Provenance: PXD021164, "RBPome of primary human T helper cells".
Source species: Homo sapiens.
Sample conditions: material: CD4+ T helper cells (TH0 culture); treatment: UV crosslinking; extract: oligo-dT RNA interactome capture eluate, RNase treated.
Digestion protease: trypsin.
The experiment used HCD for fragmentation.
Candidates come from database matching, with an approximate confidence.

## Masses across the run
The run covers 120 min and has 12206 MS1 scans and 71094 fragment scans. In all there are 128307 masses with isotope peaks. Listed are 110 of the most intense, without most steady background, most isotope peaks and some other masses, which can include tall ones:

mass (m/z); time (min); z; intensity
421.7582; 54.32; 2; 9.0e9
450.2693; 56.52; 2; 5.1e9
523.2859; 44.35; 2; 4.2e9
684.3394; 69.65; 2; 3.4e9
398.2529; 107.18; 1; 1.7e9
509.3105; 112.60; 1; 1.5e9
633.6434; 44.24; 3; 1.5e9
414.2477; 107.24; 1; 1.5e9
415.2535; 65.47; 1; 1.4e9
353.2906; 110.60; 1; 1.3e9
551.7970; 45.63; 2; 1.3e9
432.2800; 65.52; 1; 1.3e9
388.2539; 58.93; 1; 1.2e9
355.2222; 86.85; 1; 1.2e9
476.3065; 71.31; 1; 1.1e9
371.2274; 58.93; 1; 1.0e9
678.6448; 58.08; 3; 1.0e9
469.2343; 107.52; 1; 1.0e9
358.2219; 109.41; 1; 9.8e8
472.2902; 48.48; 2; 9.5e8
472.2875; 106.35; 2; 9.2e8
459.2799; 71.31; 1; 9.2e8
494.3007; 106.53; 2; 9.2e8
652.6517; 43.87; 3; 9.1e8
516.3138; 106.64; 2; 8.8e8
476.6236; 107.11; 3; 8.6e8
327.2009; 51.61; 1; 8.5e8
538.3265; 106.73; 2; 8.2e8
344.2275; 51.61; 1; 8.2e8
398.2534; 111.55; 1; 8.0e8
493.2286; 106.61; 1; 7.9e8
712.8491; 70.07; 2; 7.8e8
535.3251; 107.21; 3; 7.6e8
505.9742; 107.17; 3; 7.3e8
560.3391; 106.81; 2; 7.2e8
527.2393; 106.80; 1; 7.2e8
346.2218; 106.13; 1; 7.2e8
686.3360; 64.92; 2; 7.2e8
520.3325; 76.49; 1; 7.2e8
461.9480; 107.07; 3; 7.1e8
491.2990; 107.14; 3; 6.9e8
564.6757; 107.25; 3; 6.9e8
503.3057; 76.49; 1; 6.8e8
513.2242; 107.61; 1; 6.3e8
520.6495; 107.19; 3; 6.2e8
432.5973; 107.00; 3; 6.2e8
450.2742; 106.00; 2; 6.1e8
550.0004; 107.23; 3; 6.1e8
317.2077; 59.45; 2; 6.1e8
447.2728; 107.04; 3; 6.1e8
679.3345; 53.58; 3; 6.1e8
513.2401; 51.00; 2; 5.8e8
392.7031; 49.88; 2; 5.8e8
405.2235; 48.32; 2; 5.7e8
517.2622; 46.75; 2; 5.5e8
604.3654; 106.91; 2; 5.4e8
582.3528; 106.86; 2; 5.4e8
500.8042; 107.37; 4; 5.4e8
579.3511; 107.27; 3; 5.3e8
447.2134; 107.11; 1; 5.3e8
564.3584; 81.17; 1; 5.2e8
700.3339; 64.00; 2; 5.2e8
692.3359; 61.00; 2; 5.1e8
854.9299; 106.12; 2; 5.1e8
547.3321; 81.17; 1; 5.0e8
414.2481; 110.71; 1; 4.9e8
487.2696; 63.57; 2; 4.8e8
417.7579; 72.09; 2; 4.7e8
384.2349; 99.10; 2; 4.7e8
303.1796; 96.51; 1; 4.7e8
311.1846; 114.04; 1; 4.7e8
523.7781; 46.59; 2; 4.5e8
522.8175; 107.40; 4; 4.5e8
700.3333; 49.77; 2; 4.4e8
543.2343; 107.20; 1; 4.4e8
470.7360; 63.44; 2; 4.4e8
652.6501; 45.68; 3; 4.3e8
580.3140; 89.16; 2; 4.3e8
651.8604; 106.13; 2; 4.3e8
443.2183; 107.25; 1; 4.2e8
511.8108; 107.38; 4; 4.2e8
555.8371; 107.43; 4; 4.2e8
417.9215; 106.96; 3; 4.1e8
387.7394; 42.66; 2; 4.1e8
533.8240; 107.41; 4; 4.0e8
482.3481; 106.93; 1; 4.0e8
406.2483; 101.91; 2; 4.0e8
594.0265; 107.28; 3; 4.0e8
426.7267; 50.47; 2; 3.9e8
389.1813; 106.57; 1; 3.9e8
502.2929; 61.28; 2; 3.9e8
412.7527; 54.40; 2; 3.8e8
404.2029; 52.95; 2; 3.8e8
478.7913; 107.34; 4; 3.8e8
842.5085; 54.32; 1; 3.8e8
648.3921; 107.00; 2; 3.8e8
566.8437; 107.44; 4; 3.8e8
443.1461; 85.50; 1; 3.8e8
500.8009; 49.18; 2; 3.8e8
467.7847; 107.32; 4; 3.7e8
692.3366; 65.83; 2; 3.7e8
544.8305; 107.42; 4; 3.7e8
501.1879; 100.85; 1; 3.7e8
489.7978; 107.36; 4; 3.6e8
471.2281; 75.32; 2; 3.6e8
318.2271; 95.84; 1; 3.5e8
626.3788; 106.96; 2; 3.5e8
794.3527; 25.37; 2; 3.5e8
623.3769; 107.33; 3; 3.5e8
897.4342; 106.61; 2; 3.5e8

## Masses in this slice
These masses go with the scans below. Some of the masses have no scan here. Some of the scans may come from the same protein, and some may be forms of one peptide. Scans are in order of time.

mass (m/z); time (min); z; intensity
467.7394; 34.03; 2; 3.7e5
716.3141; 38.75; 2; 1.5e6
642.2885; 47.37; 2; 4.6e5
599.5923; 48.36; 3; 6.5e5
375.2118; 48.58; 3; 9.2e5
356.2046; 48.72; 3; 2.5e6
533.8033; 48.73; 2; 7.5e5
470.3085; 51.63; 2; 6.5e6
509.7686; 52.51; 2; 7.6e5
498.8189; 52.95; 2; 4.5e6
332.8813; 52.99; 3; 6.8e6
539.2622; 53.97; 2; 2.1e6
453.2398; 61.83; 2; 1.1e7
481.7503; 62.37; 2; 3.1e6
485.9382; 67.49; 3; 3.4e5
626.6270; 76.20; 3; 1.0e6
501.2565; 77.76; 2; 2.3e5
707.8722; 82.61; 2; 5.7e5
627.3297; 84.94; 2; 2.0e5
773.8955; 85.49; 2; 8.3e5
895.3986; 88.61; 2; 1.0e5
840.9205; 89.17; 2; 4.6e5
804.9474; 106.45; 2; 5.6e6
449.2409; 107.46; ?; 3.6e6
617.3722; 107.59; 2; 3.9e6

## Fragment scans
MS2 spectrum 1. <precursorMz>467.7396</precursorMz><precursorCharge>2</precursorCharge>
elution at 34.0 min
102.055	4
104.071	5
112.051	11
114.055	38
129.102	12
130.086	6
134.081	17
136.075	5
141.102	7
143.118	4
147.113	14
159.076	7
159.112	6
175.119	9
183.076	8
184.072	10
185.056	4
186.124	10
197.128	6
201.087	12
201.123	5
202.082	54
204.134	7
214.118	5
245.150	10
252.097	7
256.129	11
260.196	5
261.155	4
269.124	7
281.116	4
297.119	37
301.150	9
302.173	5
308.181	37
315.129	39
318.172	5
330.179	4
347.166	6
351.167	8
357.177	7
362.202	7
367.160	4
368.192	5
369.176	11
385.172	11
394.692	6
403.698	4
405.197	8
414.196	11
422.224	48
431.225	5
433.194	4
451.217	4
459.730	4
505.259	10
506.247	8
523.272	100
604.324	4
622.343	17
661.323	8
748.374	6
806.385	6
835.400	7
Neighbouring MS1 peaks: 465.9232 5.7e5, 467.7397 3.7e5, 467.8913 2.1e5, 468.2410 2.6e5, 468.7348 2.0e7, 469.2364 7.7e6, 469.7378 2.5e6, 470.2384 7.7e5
Assignment: VSTEEELK (probable, 90%)
Protein: E3 ubiquitin-protein ligase RNF213 (RNF213, Q63HN8)
Fragment assignments: imm. E 102.06 | y1-H2O+ 129.10 | y1-NH3+ 130.09 | y1+ 147.11 | a2+ 159.11 | y2+ 260.20 | y6+ 748.37 | y7+ 835.40

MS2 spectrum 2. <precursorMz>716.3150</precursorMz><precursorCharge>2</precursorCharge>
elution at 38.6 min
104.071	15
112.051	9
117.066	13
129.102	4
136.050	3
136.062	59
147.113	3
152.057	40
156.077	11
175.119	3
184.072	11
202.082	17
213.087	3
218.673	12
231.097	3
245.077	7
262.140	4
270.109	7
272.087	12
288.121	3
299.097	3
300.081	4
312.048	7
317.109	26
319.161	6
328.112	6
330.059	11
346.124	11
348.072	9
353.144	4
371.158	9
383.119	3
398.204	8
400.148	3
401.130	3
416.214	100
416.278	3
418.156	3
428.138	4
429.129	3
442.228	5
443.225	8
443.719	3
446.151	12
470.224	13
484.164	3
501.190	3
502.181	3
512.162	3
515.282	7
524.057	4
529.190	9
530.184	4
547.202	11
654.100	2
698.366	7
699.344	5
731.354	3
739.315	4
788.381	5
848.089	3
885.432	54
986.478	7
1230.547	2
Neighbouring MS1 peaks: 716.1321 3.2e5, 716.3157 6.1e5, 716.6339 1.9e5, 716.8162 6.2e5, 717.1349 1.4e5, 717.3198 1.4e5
Assignment: [Carbamidomethyl]-SGDETPGSEVPGDK (favoured, 65%)
Protein: Heterogeneous nuclear ribonucleoprotein U-like protein 2 (HNRNPUL2, Q1KMD3), if the peptide is right
Fragment assignments: a1+ 117.07 | y1-H2O+ 129.10 | y1+ 147.11 | b2-H2O+ 184.07 | b2+ 202.08 | internal ET-H2O 213.09 | internal ET 231.10 | internal DE 245.08 | y2+ 262.14 | internal PGD 270.11 | b3-H2O+ 299.10 | b3+ 317.11 | y3+ 319.16 | internal DET-H2O 328.11 | internal DET 346.12 | internal PGSE 371.16 | y4-H2O+ 398.20 | y4+ 416.21 | a4+ 418.16 | b4-H2O+ 428.14 | b4+ 446.15 | internal PGSEV 470.22 | y5+ 515.28 | b5-H2O+ 529.19 | b5+ 547.20 | y7+ 731.35 | y8+ 788.38 | y9+ 885.43 | y10+ 986.48 | y12+ 1230.55

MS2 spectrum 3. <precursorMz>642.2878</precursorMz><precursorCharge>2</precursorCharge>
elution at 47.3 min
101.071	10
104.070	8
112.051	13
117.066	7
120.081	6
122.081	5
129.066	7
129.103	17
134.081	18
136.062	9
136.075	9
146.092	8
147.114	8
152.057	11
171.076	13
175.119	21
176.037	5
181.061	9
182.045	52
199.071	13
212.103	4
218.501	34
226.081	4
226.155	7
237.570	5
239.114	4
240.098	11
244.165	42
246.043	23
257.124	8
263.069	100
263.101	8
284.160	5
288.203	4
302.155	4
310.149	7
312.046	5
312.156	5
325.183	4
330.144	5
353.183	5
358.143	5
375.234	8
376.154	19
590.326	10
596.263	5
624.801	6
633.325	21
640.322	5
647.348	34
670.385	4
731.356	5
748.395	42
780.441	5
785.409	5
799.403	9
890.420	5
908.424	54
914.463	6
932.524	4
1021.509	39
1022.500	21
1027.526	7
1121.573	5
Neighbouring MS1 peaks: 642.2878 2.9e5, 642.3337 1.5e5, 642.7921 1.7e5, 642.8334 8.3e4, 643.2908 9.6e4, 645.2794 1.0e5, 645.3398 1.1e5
Assignment: DM[Oxidation]LC[Carbamidomethyl]TGSQSLR (secure, 99%)
Protein: Isoform 3 of Zinc finger CCCH-type antiviral protein 1 (ZC3HAV1, Q7Z2W4-3)
Fragment assignments: imm. Q 101.07 | y1+ 175.12 | b2-CH4SO+ 199.07 | b2+ 263.07 | y2+ 288.20 | b3-CH4SO+ 312.16 | b3-H2O+ 358.14 | y3+ 375.23 | b3+ 376.15 | y5+ 590.33 | y6+ 647.35 | y7+ 748.40 | y8-H2O+ 890.42 | y8+ 908.42 | y9+ 1021.51

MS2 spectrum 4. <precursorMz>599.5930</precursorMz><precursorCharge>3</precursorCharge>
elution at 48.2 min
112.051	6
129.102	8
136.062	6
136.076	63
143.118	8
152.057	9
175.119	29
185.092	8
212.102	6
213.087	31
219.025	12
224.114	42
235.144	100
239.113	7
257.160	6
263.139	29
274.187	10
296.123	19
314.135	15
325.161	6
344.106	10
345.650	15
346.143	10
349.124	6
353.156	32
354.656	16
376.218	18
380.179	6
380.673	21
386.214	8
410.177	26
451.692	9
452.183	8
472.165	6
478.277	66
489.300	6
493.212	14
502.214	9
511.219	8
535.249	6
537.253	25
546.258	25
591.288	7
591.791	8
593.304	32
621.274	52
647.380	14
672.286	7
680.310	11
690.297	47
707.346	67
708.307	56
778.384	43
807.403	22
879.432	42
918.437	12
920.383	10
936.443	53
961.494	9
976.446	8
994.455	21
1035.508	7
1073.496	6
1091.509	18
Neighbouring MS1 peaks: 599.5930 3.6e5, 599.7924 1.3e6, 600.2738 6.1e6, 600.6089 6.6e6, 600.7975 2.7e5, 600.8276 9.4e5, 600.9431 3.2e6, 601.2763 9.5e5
Assignment: [Acetyl]-ADDAGAAGGPGGPGGPGM[Oxidation]GNR (outside chance, 25%)
Protein: Small ribosomal subunit protein uS5 (RPS2, P15880), if the peptide is right
Fragment assignments: y1+ 175.12 | b3+ 344.11 | b5+ 472.17 | y4+ 493.21 | y12++ 535.25

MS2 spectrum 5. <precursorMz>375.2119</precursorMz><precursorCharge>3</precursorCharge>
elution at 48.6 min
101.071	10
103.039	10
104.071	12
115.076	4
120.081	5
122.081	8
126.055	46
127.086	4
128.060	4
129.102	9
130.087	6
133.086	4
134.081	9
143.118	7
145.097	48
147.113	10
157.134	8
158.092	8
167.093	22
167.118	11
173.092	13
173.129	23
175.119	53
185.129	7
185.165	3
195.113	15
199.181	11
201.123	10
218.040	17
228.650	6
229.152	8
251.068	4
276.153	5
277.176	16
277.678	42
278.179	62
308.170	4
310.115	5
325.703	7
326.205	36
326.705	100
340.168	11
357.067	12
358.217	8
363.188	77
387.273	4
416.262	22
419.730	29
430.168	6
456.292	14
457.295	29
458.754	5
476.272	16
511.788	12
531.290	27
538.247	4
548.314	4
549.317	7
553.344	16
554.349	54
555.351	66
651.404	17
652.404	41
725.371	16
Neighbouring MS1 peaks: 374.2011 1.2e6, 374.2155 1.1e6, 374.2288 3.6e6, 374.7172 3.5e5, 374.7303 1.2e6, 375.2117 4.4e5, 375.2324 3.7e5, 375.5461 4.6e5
Assignment: TALIH[Carbamidomethyl]DGLAR (favoured, 75%)
Protein: Small ribosomal subunit protein eS12 (RPS12, P25398), if the peptide is right
Fragment assignments: a2+ 145.10 | y1-NH3+ 158.09 | b2+ 173.09 | y1+ 175.12 | y6++ 363.19 | y4+ 416.26 | y7++ 419.73 | y8++ 476.27 | y9++ 511.79 | y5+ 531.29 | y6+ 725.37

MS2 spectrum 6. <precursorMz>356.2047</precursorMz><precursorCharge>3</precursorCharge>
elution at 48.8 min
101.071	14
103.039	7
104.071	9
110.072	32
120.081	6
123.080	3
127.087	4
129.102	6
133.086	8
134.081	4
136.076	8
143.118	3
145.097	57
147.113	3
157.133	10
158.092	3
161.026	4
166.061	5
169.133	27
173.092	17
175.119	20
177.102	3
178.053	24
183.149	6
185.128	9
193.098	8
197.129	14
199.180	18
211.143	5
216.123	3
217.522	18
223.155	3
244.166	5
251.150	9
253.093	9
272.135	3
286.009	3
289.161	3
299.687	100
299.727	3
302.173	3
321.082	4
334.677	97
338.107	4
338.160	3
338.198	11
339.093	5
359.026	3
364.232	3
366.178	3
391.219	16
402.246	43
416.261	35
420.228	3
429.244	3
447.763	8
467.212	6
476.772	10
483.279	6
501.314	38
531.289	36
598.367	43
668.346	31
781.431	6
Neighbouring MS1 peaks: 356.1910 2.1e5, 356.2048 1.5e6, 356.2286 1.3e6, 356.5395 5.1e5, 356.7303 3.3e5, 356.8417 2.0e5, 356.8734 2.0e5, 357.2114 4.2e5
Assignment: TALIHDGLAR (secure, 99%)
Protein: Small ribosomal subunit protein eS12 (RPS12, P25398)
Fragment assignments: imm. H 110.07 | a2+ 145.10 | y1-NH3+ 158.09 | b2+ 173.09 | y1+ 175.12 | y6++ 334.68 | internal LIH 364.23 | internal IHD 366.18 | y7++ 391.22 | y4+ 416.26 | y8++ 447.76 | y9++ 483.28 | y5+ 531.29 | y6+ 668.35 | y7+ 781.43

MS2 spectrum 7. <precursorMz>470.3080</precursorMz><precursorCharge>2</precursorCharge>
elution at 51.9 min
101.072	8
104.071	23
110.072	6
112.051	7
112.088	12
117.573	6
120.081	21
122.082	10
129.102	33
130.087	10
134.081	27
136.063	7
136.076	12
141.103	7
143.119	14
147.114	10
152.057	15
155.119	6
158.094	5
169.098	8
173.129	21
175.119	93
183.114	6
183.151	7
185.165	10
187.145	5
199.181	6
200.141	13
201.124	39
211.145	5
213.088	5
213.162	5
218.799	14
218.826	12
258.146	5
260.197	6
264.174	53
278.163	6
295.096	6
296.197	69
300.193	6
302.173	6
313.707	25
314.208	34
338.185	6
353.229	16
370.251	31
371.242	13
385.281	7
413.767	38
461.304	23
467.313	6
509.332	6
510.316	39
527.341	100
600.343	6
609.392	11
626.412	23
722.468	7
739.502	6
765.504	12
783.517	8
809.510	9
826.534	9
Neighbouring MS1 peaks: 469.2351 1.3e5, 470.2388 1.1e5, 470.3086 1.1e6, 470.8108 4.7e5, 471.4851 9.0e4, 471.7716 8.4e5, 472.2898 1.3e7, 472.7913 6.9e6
Assignment: LSIVPVRR (secure, 99%)
Protein: Small ribosomal subunit protein uS5 (RPS2, P15880)
Fragment assignments: imm. R-NH3 112.09 | y1-NH3+ 158.09 | a2+ 173.13 | y1+ 175.12 | b2-H2O+ 183.11 | internal IV-CO 185.17 | b2+ 201.12 | internal IV 213.16 | y4++ 264.17 | b3-H2O+ 296.20 | internal SIV 300.19 | y5++ 313.71 | b3+ 314.21 | internal PVR 353.23 | y6++ 370.25 | y7++ 413.77 | parent-H2O++ 461.30 | y4-H2O+ 509.33 | y4-NH3+ 510.32 | y4+ 527.34 | b6+ 609.39 | y5+ 626.41 | y6-NH3+ 722.47 | y6+ 739.50 | b7+ 765.50 | y7+ 826.53

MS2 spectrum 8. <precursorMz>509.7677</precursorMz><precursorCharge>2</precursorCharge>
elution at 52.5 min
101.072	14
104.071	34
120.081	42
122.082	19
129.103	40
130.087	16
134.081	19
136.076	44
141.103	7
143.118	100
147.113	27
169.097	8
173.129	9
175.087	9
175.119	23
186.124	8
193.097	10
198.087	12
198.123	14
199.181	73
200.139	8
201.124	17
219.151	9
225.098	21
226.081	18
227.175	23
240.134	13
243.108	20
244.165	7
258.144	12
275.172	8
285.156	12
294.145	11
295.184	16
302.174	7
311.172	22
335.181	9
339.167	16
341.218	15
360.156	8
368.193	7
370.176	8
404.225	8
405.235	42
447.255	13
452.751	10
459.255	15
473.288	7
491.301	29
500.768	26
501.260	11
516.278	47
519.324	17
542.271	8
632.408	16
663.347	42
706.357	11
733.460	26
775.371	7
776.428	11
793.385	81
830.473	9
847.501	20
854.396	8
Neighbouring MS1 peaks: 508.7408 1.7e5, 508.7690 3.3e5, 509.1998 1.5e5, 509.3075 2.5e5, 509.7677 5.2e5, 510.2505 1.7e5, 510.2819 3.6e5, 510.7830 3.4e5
Assignment: QNIFGPSQK (secure, 99%)
Protein: E3 ubiquitin-protein ligase RNF213 (RNF213, Q63HN8)
Fragment assignments: a1+ 101.07 | imm. F 120.08 | y1-H2O+ 129.10 | y1-NH3+ 130.09 | y1+ 147.11 | b2-H2O+ 225.10 | b2-NH3+ 226.08 | b2+ 243.11 | y2-NH3+ 258.14 | y2+ 275.17 | b3-NH3+ 339.17 | y4+ 459.26 | parent-H2O++ 500.77 | parent-NH3++ 501.26 | y5+ 516.28 | b5-H2O+ 542.27 | y6+ 663.35 | y7+ 776.43

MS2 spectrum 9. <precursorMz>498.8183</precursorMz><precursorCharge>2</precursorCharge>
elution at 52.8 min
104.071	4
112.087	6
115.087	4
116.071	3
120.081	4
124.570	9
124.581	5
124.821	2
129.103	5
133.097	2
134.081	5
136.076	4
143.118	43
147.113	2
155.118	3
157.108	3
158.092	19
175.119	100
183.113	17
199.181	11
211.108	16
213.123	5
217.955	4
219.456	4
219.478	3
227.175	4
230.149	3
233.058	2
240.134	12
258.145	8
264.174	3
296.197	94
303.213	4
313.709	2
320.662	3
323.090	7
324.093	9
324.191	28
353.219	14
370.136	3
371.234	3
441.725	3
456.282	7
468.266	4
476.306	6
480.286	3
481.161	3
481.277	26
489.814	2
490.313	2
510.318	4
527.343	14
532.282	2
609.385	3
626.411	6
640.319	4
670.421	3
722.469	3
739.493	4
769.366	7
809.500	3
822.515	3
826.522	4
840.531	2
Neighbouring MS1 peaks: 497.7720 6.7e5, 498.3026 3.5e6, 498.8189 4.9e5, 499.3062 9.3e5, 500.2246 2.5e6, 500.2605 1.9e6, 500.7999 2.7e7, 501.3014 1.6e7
Relative to scan 7, the neutral mass is about 57.02 Da heavier. Shared peaks include scan 7's y1+, y4+, y4++, y5+, y5++, y6+ and y7+. Shifted by that mass: that scan's b2+ to 258.15, b3+ to 371.23, b7+ to 822.52.
Assignment: [Carbamidomethyl]-LSIVPVRR (probable, 85%)
Protein: Small ribosomal subunit protein uS5 (RPS2, P15880)
Fragment assignments: imm. R-NH3 112.09 | a1+ 143.12 | y1-H2O+ 157.11 | y1-NH3+ 158.09 | y1+ 175.12 | a2+ 230.15 | b2-H2O+ 240.13 | b2+ 258.15 | y4++ 264.17 | internal VPV 296.20 | y5++ 313.71 | b3-H2O+ 353.22 | b3+ 371.23 | parent-H2O++ 489.81 | parent-NH3++ 490.31 | y4-NH3+ 510.32 | y4+ 527.34 | y5-NH3+ 609.39 | y5+ 626.41 | y6-NH3+ 722.47 | y6+ 739.49 | y7-NH3+ 809.50 | b7+ 822.52 | y7+ 826.52

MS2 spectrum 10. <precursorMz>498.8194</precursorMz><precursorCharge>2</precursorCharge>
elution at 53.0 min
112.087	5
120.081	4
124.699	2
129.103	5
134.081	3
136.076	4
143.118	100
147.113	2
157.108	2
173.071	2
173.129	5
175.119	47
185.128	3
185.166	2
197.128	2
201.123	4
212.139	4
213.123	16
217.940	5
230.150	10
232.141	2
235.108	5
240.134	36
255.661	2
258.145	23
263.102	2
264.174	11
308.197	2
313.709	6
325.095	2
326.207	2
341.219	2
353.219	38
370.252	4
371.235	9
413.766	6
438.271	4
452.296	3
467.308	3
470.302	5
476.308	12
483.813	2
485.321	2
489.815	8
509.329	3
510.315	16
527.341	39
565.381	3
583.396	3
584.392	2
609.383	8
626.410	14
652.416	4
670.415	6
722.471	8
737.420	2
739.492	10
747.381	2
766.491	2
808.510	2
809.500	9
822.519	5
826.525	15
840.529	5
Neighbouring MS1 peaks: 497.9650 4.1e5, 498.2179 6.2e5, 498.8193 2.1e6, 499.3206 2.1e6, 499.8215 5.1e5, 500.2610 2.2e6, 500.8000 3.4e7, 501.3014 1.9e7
Same precursor as scan 9 and at about the same time. Recurring here: scan 9's b7+, y1+, y4+, y4++, y5+, y5++, y6+ and y7+.
Assignment: [Carbamidomethyl]-LSIVPVRR (probable, 90%)
Protein: Small ribosomal subunit protein uS5 (RPS2, P15880)
Fragment assignments: imm. R-NH3 112.09 | a1+ 143.12 | y1-H2O+ 157.11 | internal SI-CO 173.13 | y1+ 175.12 | internal VP 197.13 | internal SI 201.12 | a2+ 230.15 | b2-H2O+ 240.13 | y4-NH3++ 255.66 | b2+ 258.15 | y4++ 264.17 | y5++ 313.71 | b3-H2O+ 353.22 | y6++ 370.25 | y7++ 413.77 | internal VPVR 452.30 | b4+ 470.30 | parent-H2O++ 489.82 | y4-H2O+ 509.33 | y4-NH3+ 510.32 | y4+ 527.34 | y5-NH3+ 609.38 | y5+ 626.41 | y6-NH3+ 722.47 | y6+ 739.49 | y7-H2O+ 808.51 | y7-NH3+ 809.50 | b7+ 822.52 | y7+ 826.53

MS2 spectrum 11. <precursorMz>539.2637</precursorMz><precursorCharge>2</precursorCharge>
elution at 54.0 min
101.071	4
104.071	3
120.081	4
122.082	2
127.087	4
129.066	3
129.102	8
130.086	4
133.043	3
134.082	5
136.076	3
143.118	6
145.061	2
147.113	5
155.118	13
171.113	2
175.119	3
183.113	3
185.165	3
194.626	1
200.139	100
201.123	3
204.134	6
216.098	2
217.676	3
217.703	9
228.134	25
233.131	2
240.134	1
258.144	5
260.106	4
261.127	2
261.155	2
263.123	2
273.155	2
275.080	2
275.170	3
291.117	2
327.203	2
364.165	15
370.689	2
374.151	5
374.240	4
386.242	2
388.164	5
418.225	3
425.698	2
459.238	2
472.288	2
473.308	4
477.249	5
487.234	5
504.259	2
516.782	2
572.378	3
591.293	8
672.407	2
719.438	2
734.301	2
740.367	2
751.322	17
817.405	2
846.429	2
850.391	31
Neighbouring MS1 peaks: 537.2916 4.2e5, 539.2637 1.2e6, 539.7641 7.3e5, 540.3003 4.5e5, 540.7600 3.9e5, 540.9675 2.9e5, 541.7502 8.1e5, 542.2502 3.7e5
Assignment: [Carbamidomethyl]-GIVC[Carbamidomethyl]NLC[Carbamidomethyl]GK (favoured, 70%)
Protein: Zinc finger CCHC domain-containing protein 3 (ZCCHC3, Q9NUD5), if the peptide is right
Fragment assignments: y1-H2O+ 129.10 | y1-NH3+ 130.09 | imm. C(cam) 133.04 | y1+ 147.11 | a2+ 200.14 | y2+ 204.13 | b2+ 228.13 | internal VC[Carbamidomethyl] 260.11 | internal C[Carbamidomethyl]N 275.08 | b3+ 327.20 | y3+ 364.17 | internal VC[Carbamidomethyl]N 374.15 | internal C[Carbamidomethyl]NL 388.16 | y7++ 425.70 | y4-H2O+ 459.24 | y4+ 477.25 | b4+ 487.23 | y5+ 591.29 | y6-NH3+ 734.30 | y6+ 751.32 | y7+ 850.39

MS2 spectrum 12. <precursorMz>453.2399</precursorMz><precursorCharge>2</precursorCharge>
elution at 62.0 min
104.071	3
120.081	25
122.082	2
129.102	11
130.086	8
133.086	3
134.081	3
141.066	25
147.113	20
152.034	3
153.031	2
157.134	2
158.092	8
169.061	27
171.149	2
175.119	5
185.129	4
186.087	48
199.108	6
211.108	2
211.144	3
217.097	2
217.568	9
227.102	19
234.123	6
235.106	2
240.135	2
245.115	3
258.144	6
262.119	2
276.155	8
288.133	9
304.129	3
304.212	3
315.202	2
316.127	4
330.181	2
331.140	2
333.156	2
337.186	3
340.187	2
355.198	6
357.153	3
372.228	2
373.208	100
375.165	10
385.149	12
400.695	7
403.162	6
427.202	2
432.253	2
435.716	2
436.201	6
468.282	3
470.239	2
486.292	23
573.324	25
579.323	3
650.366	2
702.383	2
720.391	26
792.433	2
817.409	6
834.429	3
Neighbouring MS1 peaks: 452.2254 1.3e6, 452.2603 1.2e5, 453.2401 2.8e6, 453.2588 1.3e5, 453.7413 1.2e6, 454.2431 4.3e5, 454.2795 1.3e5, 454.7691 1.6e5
Assignment: ANFSLPEK (secure, 99%)
Protein: Heterogeneous nuclear ribonucleoprotein U-like protein 2 (HNRNPUL2, Q1KMD3)
Fragment assignments: imm. F 120.08 | y1-H2O+ 129.10 | y1-NH3+ 130.09 | y1+ 147.11 | a2+ 158.09 | b2-NH3+ 169.06 | b2+ 186.09 | internal PE-CO 199.11 | internal LP 211.14 | internal FS-H2O 217.10 | internal PE 227.10 | internal NF-CO 234.12 | internal FS 235.11 | y2-H2O+ 258.14 | internal NF 262.12 | y2+ 276.16 | b3-NH3+ 316.13 | b3+ 333.16 | internal LPE 340.19 | y3-H2O+ 355.20 | y3+ 373.21 | b4-NH3+ 403.16 | y4-H2O+ 468.28 | y4+ 486.29 | y5+ 573.32 | y6-H2O+ 702.38 | y6+ 720.39 | y7-NH3+ 817.41 | y7+ 834.43

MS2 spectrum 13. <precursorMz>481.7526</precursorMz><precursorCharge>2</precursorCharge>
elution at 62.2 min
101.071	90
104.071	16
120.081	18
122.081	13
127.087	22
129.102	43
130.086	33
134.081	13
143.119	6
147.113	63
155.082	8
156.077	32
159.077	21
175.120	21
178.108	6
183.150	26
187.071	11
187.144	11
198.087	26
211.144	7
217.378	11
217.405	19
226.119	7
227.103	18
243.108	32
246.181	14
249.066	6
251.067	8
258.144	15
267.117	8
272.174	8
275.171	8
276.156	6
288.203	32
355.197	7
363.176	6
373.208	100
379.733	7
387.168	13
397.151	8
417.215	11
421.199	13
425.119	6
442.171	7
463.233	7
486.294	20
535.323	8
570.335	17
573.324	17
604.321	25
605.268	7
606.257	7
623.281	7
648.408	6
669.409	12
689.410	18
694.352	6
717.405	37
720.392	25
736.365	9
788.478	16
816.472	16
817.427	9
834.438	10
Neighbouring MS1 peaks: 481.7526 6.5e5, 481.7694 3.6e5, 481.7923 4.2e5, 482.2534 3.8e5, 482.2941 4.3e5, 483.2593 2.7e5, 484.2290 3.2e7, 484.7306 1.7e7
Relative to scan 12, this peptide measures about 57.03 Da heavier. Recurring here: that scan's y1+, y2+, y3+, y4+, y5+, y6+ and y7+. Shifted by that mass: that scan's b2+ to 243.11.
Assignment: [Carbamidomethyl]-ANFSLPEK (probable, 90%)
Protein: Heterogeneous nuclear ribonucleoprotein U-like protein 2 (HNRNPUL2, Q1KMD3)
Fragment assignments: a1+ 101.07 | imm. F 120.08 | y1-H2O+ 129.10 | y1-NH3+ 130.09 | y1+ 147.11 | b2+ 243.11 | y2-H2O+ 258.14 | y2+ 276.16 | y3-H2O+ 355.20 | y3+ 373.21 | y4+ 486.29 | y5+ 573.32 | y6+ 720.39 | y7+ 834.44

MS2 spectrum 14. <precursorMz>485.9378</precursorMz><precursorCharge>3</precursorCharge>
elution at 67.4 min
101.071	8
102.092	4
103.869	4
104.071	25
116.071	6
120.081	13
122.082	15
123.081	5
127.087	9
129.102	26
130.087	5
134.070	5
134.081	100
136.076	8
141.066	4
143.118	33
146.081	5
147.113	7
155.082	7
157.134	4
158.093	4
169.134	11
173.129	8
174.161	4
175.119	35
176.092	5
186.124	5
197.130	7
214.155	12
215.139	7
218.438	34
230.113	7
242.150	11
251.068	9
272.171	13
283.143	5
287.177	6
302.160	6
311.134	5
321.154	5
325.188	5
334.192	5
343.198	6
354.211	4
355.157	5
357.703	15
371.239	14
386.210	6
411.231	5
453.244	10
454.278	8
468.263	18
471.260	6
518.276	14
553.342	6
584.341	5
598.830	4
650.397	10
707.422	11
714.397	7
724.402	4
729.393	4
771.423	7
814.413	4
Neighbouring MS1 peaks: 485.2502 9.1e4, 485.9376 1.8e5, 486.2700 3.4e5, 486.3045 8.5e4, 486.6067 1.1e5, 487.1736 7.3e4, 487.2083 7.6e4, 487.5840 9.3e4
Assignment: [Carbamidomethyl]-LATQLTGPVM[Oxidation]PVR (favoured, 70%)
Protein: Large ribosomal subunit protein eL13 (RPL13, P26373), if the peptide is right
Fragment assignments: imm. Q 101.07 | a1+ 143.12 | y1-NH3+ 158.09 | y1+ 175.12 | y3++ 186.12 | a2+ 214.16 | b2+ 242.15 | b3-H2O+ 325.19 | b3+ 343.20 | y3-NH3+ 354.21 | y6++ 357.70 | y3+ 371.24 | y7++ 386.21 | b4-H2O+ 453.24 | y4-CH4SO+ 454.28 | b4+ 471.26 | y4+ 518.28 | y5-CH4SO+ 553.34 | b5+ 584.34 | y11-H2O++ 598.83 | y6-CH4SO+ 650.40 | y7-CH4SO+ 707.42 | y6+ 714.40 | b7-H2O+ 724.40 | y7+ 771.42

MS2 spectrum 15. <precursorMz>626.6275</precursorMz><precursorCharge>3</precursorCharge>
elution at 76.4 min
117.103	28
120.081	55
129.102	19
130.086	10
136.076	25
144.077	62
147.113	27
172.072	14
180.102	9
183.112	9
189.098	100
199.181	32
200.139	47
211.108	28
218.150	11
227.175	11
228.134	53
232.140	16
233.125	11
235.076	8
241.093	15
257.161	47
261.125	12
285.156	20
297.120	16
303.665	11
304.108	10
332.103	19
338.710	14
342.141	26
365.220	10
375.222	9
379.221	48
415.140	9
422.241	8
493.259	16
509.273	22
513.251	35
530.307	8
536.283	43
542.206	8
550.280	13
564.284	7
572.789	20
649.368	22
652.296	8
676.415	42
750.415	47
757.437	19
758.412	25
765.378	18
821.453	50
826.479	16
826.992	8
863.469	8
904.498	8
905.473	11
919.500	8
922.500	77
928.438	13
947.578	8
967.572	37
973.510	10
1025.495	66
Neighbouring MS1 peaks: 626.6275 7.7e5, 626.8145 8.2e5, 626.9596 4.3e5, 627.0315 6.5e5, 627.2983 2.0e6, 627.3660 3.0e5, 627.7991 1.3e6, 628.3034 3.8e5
Assignment: C[Carbamidomethyl]YTSARGC[Carbamidomethyl]TATLGNFAK (secure, 99%)
Protein: Small ribosomal subunit protein uS5 (RPS2, P15880)
Fragment assignments: imm. F 120.08 | y1-H2O+ 129.10 | y1-NH3+ 130.09 | imm. Y 136.08 | y1+ 147.11 | y3++ 183.11 | y2-H2O+ 200.14 | y2+ 218.15 | internal LGN 285.16 | y3+ 365.22 | y5+ 536.28 | y6+ 649.37 | y7+ 750.42 | y8+ 821.45 | y9-H2O+ 904.50 | y9-NH3+ 905.47 | y9+ 922.50

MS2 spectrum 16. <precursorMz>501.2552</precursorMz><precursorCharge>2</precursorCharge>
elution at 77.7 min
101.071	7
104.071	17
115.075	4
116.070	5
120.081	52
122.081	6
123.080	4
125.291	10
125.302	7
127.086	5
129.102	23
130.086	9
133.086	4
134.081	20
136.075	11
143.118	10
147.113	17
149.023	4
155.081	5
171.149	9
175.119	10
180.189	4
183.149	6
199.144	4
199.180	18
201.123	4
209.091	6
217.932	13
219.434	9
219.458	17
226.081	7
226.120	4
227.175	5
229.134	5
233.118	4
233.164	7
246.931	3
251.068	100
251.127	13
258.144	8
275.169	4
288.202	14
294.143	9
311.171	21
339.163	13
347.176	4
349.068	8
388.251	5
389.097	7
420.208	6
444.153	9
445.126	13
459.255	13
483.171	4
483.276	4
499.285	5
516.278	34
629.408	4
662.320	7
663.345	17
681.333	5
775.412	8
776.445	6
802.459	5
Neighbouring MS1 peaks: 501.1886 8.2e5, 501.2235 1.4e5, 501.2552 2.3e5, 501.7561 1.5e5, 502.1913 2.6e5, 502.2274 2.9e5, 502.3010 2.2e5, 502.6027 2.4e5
Compared with scan 8, this peptide measures about 17.02 Da lighter. Shared peaks include scan 8's y1+, y2+, y4+, y5+, y6+ and y7+. Shifted by that mass: scan 8's b2+ to 226.08.
Assignment: [Gln->pyro-Glu]-QNIFGPSQK (secure, 99%)
Protein: E3 ubiquitin-protein ligase RNF213 (RNF213, Q63HN8)
Fragment assignments: imm. Q 101.07 | imm. F 120.08 | y1-H2O+ 129.10 | y1-NH3+ 130.09 | y1+ 147.11 | b2+ 226.08 | y2-NH3+ 258.14 | y2+ 275.17 | a3+ 311.17 | b3+ 339.16 | y4+ 459.26 | y5+ 516.28 | y6+ 663.35 | y7+ 776.45

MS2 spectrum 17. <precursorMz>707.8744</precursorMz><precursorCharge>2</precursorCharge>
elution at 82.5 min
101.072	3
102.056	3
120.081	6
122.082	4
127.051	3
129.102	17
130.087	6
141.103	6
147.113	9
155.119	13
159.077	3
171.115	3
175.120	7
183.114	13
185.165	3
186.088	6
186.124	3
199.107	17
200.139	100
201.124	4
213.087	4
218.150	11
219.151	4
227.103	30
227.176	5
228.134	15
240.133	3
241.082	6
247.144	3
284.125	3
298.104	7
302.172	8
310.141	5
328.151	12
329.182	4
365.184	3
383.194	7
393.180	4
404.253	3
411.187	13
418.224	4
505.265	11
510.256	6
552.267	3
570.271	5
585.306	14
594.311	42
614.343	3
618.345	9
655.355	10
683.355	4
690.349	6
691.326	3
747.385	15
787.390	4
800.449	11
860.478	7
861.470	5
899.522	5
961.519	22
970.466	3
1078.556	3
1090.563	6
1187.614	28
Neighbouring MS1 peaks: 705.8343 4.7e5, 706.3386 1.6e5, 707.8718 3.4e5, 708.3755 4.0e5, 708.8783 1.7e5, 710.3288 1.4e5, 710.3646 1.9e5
Assignment: NIPETLELSAEAK (secure, 99%)
Protein: RNA-binding protein 33 (RBM33, Q96EV2)
Fragment assignments: imm. E 102.06 | y1-H2O+ 129.10 | y1-NH3+ 130.09 | y1+ 147.11 | internal SA 159.08 | internal PE-CO 199.11 | a2+ 200.14 | y2-NH3+ 201.12 | y2+ 218.15 | internal PE 227.10 | b2+ 228.13 | internal PET-H2O 310.14 | internal PET 328.15 | y3-H2O+ 329.18 | y5+ 505.27 | y11-H2O++ 585.31 | y11++ 594.31 | y6+ 618.35 | y7+ 747.39 | y8+ 860.48 | y9+ 961.52 | y10+ 1090.56 | y11+ 1187.61

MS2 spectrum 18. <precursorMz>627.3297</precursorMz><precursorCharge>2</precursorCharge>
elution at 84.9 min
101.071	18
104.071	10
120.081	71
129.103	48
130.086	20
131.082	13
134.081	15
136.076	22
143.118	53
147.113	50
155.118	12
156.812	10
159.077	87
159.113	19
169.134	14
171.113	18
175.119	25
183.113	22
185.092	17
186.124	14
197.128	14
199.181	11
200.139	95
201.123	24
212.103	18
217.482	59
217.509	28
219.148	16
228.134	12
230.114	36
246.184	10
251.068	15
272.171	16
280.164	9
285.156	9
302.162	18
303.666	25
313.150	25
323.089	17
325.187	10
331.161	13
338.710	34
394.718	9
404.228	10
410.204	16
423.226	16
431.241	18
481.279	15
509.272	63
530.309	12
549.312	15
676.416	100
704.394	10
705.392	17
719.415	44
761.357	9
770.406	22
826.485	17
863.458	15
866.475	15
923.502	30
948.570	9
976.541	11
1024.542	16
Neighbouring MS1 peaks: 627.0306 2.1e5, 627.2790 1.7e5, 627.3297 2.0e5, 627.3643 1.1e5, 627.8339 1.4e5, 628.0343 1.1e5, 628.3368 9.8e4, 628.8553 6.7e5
Assignment: TGATGFGLTMAVK (secure, 99%)
Protein: Isoform 3 of Zinc finger CCCH-type antiviral protein 1 (ZC3HAV1, Q7Z2W4-3)
Fragment assignments: imm. F 120.08 | y1-H2O+ 129.10 | y1-NH3+ 130.09 | a2+ 131.08 | y1+ 147.11 | b2+ 159.08 | b3-H2O+ 212.10 | b3+ 230.11 | y2+ 246.18 | b4-H2O+ 313.15 | b4+ 331.16 | y5+ 549.31 | y7+ 719.42 | y8+ 866.48 | y9+ 923.50 | y10+ 1024.54

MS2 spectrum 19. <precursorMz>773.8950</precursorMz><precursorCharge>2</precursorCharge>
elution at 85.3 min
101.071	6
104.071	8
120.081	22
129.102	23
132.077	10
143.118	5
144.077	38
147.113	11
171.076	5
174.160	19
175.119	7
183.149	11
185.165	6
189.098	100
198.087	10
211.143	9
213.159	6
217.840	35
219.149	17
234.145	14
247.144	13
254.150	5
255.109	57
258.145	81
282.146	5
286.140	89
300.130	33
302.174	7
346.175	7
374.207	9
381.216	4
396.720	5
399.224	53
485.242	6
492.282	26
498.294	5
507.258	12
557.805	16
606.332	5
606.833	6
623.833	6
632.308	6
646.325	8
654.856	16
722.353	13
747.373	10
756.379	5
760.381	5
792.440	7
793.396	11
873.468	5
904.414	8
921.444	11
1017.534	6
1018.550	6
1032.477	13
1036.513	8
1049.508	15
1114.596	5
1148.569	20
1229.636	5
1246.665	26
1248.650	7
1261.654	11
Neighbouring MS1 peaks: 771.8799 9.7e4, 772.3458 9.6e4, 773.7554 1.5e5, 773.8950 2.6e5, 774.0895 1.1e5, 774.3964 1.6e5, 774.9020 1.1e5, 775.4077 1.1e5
Assignment: D[Carbamidomethyl]LLVQQASQC[Carbamidomethyl]LSK (uncertain, 40%); or [Carbamidomethyl]-DLLVQQASQC[Carbamidomethyl]LSK (outside chance, 30%)
Localization is not certain.
Protein: Heterogeneous nuclear ribonucleoprotein U-like protein 2 (HNRNPUL2, Q1KMD3), if the peptide is right
Fragment assignments for the leading candidate: imm. Q 101.07 | y1-H2O+ 129.10 | y1+ 147.11 | y2+ 234.15 | a2+ 258.15 | b2+ 286.14 | b3-H2O+ 381.22 | b3+ 399.22 | b4+ 498.29 | y4+ 507.26 | y6+ 722.35 | y7+ 793.40 | y8-NH3+ 904.41 | y8+ 921.44 | y9-NH3+ 1032.48 | y9+ 1049.51 | y10+ 1148.57 | y11+ 1261.65

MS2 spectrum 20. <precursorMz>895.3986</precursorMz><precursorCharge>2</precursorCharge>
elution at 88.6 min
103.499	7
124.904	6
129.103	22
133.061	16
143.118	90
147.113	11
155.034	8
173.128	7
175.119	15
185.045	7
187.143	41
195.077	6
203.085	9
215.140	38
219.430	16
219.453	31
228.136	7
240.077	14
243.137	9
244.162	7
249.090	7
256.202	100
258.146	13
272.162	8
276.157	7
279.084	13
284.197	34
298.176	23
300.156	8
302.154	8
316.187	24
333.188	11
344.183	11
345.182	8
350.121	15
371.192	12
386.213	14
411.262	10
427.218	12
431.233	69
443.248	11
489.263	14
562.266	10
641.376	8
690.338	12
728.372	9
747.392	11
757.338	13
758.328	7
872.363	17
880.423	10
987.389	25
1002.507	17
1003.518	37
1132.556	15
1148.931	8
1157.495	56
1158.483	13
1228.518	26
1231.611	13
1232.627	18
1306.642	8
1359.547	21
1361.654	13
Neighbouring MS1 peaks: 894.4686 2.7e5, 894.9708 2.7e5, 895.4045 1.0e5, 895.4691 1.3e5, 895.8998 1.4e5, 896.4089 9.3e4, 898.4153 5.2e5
Assignment: [Carbamidomethyl]-LLM[Oxidation]MAGIDDC[Carbamidomethyl]YTSAR (favoured, 75%)
Protein: Small ribosomal subunit protein uS5 (RPS2, P15880), if the peptide is right
Fragment assignments: a1+ 143.12 | y1+ 175.12 | internal MA 203.09 | a2+ 256.20 | internal M[Oxidation]M 279.08 | b2+ 284.20 | y3+ 333.19 | internal M[Oxidation]MA 350.12 | b3+ 431.23 | b4+ 562.27 | b6+ 690.34 | y6+ 757.34 | y7+ 872.36 | y8+ 987.39 | y10+ 1157.50 | y11+ 1228.52 | y12+ 1359.55

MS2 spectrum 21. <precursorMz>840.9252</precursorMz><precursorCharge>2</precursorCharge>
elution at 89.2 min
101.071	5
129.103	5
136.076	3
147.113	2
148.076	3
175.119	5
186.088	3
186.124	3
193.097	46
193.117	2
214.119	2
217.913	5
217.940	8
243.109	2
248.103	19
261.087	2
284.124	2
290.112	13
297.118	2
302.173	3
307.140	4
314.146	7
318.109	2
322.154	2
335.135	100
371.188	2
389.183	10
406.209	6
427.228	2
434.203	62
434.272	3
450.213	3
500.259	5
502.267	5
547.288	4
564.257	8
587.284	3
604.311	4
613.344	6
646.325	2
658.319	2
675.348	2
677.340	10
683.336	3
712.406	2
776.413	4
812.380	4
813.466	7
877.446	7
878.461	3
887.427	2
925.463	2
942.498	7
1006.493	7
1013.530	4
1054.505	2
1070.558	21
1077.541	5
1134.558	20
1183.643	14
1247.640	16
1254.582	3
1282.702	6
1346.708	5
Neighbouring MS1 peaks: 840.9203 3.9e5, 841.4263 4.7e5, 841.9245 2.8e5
Assignment: [Carbamidomethyl]-YNVLGAETVLNQM[Oxidation]R (favoured, 70%)
Protein: Heterogeneous nuclear ribonucleoprotein U-like protein 2 (HNRNPUL2, Q1KMD3), if the peptide is right
Fragment assignments: imm. Q 101.07 | imm. Y 136.08 | y1+ 175.12 | internal NV-CO 186.12 | a1+ 193.10 | internal NV 214.12 | internal NQ 243.11 | a2+ 307.14 | b2-NH3+ 318.11 | y2+ 322.15 | b2+ 335.14 | a3+ 406.21 | b3+ 434.20 | y3+ 450.21 | y4-CH4SO+ 500.26 | b4+ 547.29 | y4+ 564.26 | b5-NH3+ 587.28 | b5+ 604.31 | y5-CH4SO+ 613.34 | b6-NH3+ 658.32 | b6+ 675.35 | y5+ 677.34 | y6-CH4SO+ 712.41 | y6+ 776.41 | y7+ 877.45 | b8-H2O+ 887.43 | y8-CH4SO+ 942.50 | y8+ 1006.49 | y10-CH4SO+ 1070.56 | y9+ 1077.54 | y10+ 1134.56 | y11-CH4SO+ 1183.64 | y11+ 1247.64 | y12+ 1346.71

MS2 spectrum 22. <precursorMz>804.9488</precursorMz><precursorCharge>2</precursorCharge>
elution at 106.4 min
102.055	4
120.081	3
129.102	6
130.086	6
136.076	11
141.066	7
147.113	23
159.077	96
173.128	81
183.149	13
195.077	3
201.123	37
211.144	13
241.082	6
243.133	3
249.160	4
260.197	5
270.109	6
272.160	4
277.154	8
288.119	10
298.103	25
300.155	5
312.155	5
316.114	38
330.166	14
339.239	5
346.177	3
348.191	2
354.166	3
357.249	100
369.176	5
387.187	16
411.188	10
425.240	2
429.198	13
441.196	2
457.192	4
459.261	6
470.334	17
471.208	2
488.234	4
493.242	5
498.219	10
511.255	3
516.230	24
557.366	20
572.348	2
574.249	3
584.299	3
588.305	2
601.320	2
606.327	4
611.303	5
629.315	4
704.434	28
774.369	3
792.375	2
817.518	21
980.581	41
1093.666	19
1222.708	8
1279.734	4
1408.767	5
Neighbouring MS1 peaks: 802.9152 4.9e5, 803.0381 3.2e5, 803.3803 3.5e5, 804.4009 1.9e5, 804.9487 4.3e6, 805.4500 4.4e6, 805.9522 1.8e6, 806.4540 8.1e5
Assignment: SLE[Carbamidomethyl]EIYLFSLPIK (uncertain, 60%); or SLEE[Carbamidomethyl]IYLFSLPIK (outside chance, 15%)
Localization is not certain.
Protein: Small ribosomal subunit protein uS5 (RPS2, P15880), if the peptide is right
Fragment assignments for the leading candidate: imm. E 102.06 | imm. F 120.08 | y1-H2O+ 129.10 | y1-NH3+ 130.09 | imm. Y 136.08 | y1+ 147.11 | a2+ 173.13 | internal LP-CO 183.15 | b2+ 201.12 | internal LP 211.14 | internal EI 243.13 | internal IY-CO 249.16 | y2+ 260.20 | internal LE[Carbamidomethyl]-CO 272.16 | internal IY 277.15 | internal E[Carbamidomethyl]E-CO 288.12 | internal E[Carbamidomethyl]E-H2O 298.10 | internal LE[Carbamidomethyl] 300.16 | internal E[Carbamidomethyl]E 316.11 | y3-H2O+ 339.24 | internal LFS 348.19 | y3+ 357.25 | b3-H2O+ 369.18 | b3+ 387.19 | internal LE[Carbamidomethyl]E-H2O 411.19 | internal LE[Carbamidomethyl]E 429.20 | y4+ 470.33 | a4+ 488.23 | b4-H2O+ 498.22 | internal YLFS 511.26 | b4+ 516.23 | y5+ 557.37 | a5+ 601.32 | b5-H2O+ 611.30 | b5+ 629.32 | y6+ 704.43 | b6-H2O+ 774.37 | b6+ 792.38 | y7+ 817.52 | y8+ 980.58 | y9+ 1093.67 | y10+ 1222.71 | y11+ 1408.77

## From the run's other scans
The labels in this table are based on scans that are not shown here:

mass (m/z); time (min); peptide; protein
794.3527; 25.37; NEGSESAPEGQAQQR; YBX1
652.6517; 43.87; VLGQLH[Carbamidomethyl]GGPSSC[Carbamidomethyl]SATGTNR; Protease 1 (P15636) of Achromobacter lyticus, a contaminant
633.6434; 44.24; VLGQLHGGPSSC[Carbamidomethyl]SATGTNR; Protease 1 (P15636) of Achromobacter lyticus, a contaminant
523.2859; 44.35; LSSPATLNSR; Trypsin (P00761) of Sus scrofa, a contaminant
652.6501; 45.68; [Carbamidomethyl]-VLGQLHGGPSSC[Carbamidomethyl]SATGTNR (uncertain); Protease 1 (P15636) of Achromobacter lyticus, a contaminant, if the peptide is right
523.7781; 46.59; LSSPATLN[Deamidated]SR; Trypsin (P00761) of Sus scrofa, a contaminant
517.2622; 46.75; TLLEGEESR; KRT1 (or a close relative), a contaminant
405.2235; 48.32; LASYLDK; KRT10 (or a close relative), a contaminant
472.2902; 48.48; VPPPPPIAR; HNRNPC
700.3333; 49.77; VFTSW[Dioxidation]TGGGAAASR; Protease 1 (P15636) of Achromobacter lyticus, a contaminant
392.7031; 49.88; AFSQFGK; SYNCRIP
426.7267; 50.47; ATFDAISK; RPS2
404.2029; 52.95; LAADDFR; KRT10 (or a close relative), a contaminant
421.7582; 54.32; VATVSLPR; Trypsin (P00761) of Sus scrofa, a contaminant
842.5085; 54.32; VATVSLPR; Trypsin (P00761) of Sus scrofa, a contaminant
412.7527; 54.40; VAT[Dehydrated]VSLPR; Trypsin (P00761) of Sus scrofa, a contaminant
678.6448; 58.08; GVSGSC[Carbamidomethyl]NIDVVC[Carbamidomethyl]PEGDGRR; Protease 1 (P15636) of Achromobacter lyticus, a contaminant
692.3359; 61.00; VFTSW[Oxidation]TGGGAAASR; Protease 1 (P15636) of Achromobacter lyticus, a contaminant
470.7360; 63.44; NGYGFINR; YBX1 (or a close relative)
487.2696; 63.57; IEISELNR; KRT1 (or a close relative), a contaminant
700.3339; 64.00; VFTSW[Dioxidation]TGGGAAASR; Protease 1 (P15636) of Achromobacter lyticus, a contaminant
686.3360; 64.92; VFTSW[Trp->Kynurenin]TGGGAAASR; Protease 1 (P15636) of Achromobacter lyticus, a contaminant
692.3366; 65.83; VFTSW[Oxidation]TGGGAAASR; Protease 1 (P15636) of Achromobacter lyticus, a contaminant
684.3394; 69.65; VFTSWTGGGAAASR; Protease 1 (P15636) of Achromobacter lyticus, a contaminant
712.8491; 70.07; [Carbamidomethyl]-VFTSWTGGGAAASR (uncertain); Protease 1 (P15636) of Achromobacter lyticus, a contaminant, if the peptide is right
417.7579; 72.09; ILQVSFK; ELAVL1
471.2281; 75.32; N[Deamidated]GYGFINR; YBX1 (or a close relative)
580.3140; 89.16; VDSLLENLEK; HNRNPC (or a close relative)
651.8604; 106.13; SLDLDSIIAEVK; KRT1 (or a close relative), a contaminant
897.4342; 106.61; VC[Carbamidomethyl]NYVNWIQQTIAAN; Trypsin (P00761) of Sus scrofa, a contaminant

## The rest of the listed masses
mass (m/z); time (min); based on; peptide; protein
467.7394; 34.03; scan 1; VSTEEELK; RNF213
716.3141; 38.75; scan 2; [Carbamidomethyl]-SGDETPGSEVPGDK (uncertain); HNRNPUL2, if the peptide is right
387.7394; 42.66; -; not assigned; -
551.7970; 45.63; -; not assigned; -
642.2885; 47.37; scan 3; DM[Oxidation]LC[Carbamidomethyl]TGSQSLR; ZC3HAV1
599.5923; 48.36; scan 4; [Acetyl]-ADDAGAAGGPGGPGGPGM[Oxidation]GNR (only a guess); RPS2, if the peptide is right
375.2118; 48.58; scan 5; TALIH[Carbamidomethyl]DGLAR (uncertain); RPS12, if the peptide is right
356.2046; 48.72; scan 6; TALIHDGLAR; RPS12
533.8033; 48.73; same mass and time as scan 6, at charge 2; TALIHDGLAR; RPS12
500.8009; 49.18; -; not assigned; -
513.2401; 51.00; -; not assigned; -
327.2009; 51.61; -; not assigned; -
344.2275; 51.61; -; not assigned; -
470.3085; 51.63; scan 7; LSIVPVRR; RPS2
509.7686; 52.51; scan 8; QNIFGPSQK; RNF213
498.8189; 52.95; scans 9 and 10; [Carbamidomethyl]-LSIVPVRR; RPS2
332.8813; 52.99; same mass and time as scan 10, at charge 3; [Carbamidomethyl]-LSIVPVRR; RPS2
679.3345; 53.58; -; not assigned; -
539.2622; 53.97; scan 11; [Carbamidomethyl]-GIVC[Carbamidomethyl]NLC[Carbamidomethyl]GK (uncertain); ZCCHC3, if the peptide is right
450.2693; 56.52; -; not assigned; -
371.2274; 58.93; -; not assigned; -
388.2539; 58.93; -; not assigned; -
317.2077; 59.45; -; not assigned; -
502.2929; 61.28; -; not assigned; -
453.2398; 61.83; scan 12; ANFSLPEK; HNRNPUL2
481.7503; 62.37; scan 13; [Carbamidomethyl]-ANFSLPEK; HNRNPUL2
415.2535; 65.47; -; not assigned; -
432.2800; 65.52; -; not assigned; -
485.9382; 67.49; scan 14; [Carbamidomethyl]-LATQLTGPVM[Oxidation]PVR (uncertain); RPL13, if the peptide is right
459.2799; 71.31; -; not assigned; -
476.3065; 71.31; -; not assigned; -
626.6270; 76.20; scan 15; C[Carbamidomethyl]YTSARGC[Carbamidomethyl]TATLGNFAK; RPS2
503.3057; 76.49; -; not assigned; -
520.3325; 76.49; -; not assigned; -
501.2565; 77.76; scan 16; [Gln->pyro-Glu]-QNIFGPSQK; RNF213
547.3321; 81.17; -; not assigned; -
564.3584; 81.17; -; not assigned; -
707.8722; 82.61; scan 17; NIPETLELSAEAK; RBM33
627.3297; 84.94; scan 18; TGATGFGLTMAVK; ZC3HAV1
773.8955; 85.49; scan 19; D[Carbamidomethyl]LLVQQASQC[Carbamidomethyl]LSK (only a guess); HNRNPUL2, if the peptide is right
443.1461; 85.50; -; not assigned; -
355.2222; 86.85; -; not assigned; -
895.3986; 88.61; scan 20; [Carbamidomethyl]-LLM[Oxidation]MAGIDDC[Carbamidomethyl]YTSAR (uncertain); RPS2, if the peptide is right
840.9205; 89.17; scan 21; [Carbamidomethyl]-YNVLGAETVLNQM[Oxidation]R (uncertain); HNRNPUL2, if the peptide is right
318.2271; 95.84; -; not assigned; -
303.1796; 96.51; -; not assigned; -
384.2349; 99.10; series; probably a PEG-type polymer or detergent, one of a series 44.026 Da apart in neutral mass; -
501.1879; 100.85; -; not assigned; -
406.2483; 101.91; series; probably a PEG-type polymer or detergent, one of a series 44.026 Da apart in neutral mass; -
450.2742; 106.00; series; probably a PEG-type polymer or detergent, one of a series 44.026 Da apart in neutral mass; -
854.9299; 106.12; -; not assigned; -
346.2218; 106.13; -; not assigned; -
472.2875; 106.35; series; probably a PEG-type polymer or detergent, one of a series 44.026 Da apart in neutral mass; -
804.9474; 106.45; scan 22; SLE[Carbamidomethyl]EIYLFSLPIK (uncertain); RPS2, if the peptide is right
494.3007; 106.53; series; probably a PEG-type polymer or detergent, one of a series 44.026 Da apart in neutral mass; -
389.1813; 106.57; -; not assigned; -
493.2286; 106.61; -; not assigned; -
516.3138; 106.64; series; probably a PEG-type polymer or detergent, one of a series 44.026 Da apart in neutral mass; -
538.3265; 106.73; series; probably a PEG-type polymer or detergent, one of a series 44.026 Da apart in neutral mass; -
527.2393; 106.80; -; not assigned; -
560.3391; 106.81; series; probably a PEG-type polymer or detergent, one of a series 44.026 Da apart in neutral mass; -
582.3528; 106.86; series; probably a PEG-type polymer or detergent, one of a series 44.026 Da apart in neutral mass; -
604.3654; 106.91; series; probably a PEG-type polymer or detergent, one of a series 44.026 Da apart in neutral mass; -
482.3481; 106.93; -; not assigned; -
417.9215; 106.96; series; probably a PEG-type polymer or detergent, one of a series 44.026 Da apart in neutral mass; -
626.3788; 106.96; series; probably a PEG-type polymer or detergent, one of a series 44.026 Da apart in neutral mass; -
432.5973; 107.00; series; probably a PEG-type polymer or detergent, one of a series 44.026 Da apart in neutral mass; -
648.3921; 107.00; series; probably a PEG-type polymer or detergent, one of a series 44.026 Da apart in neutral mass; -
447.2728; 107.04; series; probably a PEG-type polymer or detergent, one of a series 44.026 Da apart in neutral mass; -
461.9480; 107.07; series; probably a PEG-type polymer or detergent, one of a series 44.026 Da apart in neutral mass; -
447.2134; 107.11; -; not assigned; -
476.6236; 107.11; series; probably a PEG-type polymer or detergent, one of a series 44.026 Da apart in neutral mass; -
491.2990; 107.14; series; probably a PEG-type polymer or detergent, one of a series 44.026 Da apart in neutral mass; -
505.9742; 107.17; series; probably a PEG-type polymer or detergent, one of a series 44.026 Da apart in neutral mass; -
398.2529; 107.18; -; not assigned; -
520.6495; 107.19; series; probably a PEG-type polymer or detergent, one of a series 44.026 Da apart in neutral mass; -
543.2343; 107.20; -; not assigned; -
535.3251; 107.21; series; probably a PEG-type polymer or detergent, one of a series 44.026 Da apart in neutral mass; -
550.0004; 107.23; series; probably a PEG-type polymer or detergent, one of a series 44.026 Da apart in neutral mass; -
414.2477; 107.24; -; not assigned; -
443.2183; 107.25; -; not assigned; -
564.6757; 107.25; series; probably a PEG-type polymer or detergent, one of a series 44.026 Da apart in neutral mass; -
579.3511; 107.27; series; probably a PEG-type polymer or detergent, one of a series 44.026 Da apart in neutral mass; -
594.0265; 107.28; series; probably a PEG-type polymer or detergent, one of a series 44.026 Da apart in neutral mass; -
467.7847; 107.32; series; probably a PEG-type polymer or detergent, one of a series 44.026 Da apart in neutral mass; -
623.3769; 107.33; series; probably a PEG-type polymer or detergent, one of a series 44.026 Da apart in neutral mass; -
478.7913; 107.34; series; probably a PEG-type polymer or detergent, one of a series 44.026 Da apart in neutral mass; -
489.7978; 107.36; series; probably a PEG-type polymer or detergent, one of a series 44.026 Da apart in neutral mass; -
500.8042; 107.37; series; probably a PEG-type polymer or detergent, one of a series 44.026 Da apart in neutral mass; -
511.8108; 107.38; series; probably a PEG-type polymer or detergent, one of a series 44.026 Da apart in neutral mass; -
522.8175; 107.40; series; probably a PEG-type polymer or detergent, one of a series 44.026 Da apart in neutral mass; -
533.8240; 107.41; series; probably a PEG-type polymer or detergent, one of a series 44.026 Da apart in neutral mass; -
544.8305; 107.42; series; probably a PEG-type polymer or detergent, one of a series 44.026 Da apart in neutral mass; -
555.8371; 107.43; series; probably a PEG-type polymer or detergent, one of a series 44.026 Da apart in neutral mass; -
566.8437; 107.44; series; probably a PEG-type polymer or detergent, one of a series 44.026 Da apart in neutral mass; -
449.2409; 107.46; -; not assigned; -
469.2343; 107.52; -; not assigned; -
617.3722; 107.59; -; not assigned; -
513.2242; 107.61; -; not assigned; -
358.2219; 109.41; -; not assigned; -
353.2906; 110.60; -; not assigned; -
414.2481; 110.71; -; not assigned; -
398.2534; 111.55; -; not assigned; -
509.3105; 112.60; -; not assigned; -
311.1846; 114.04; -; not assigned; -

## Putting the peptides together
- Scans 1, 8 and 16: 2 peptides of E3 ubiquitin-protein ligase RNF213 (RNF213, Q63HN8). These scans cover residues 3020-3028 and 3778-3785 of its 5207 residues.
- Scans 3 and 18: 2 peptides of Isoform 3 of Zinc finger CCCH-type antiviral protein 1 (ZC3HAV1, Q7Z2W4-3). These scans cover residues 524-536 and 540-550 of its 624 residues.
- Scans 7, 9, 10 and 15: 2 peptides of Small ribosomal subunit protein uS5 (RPS2, P15880). These scans cover residues 160-167 and 222-238 of its 293 residues. Scans 4, 20 and 22 may belong here too.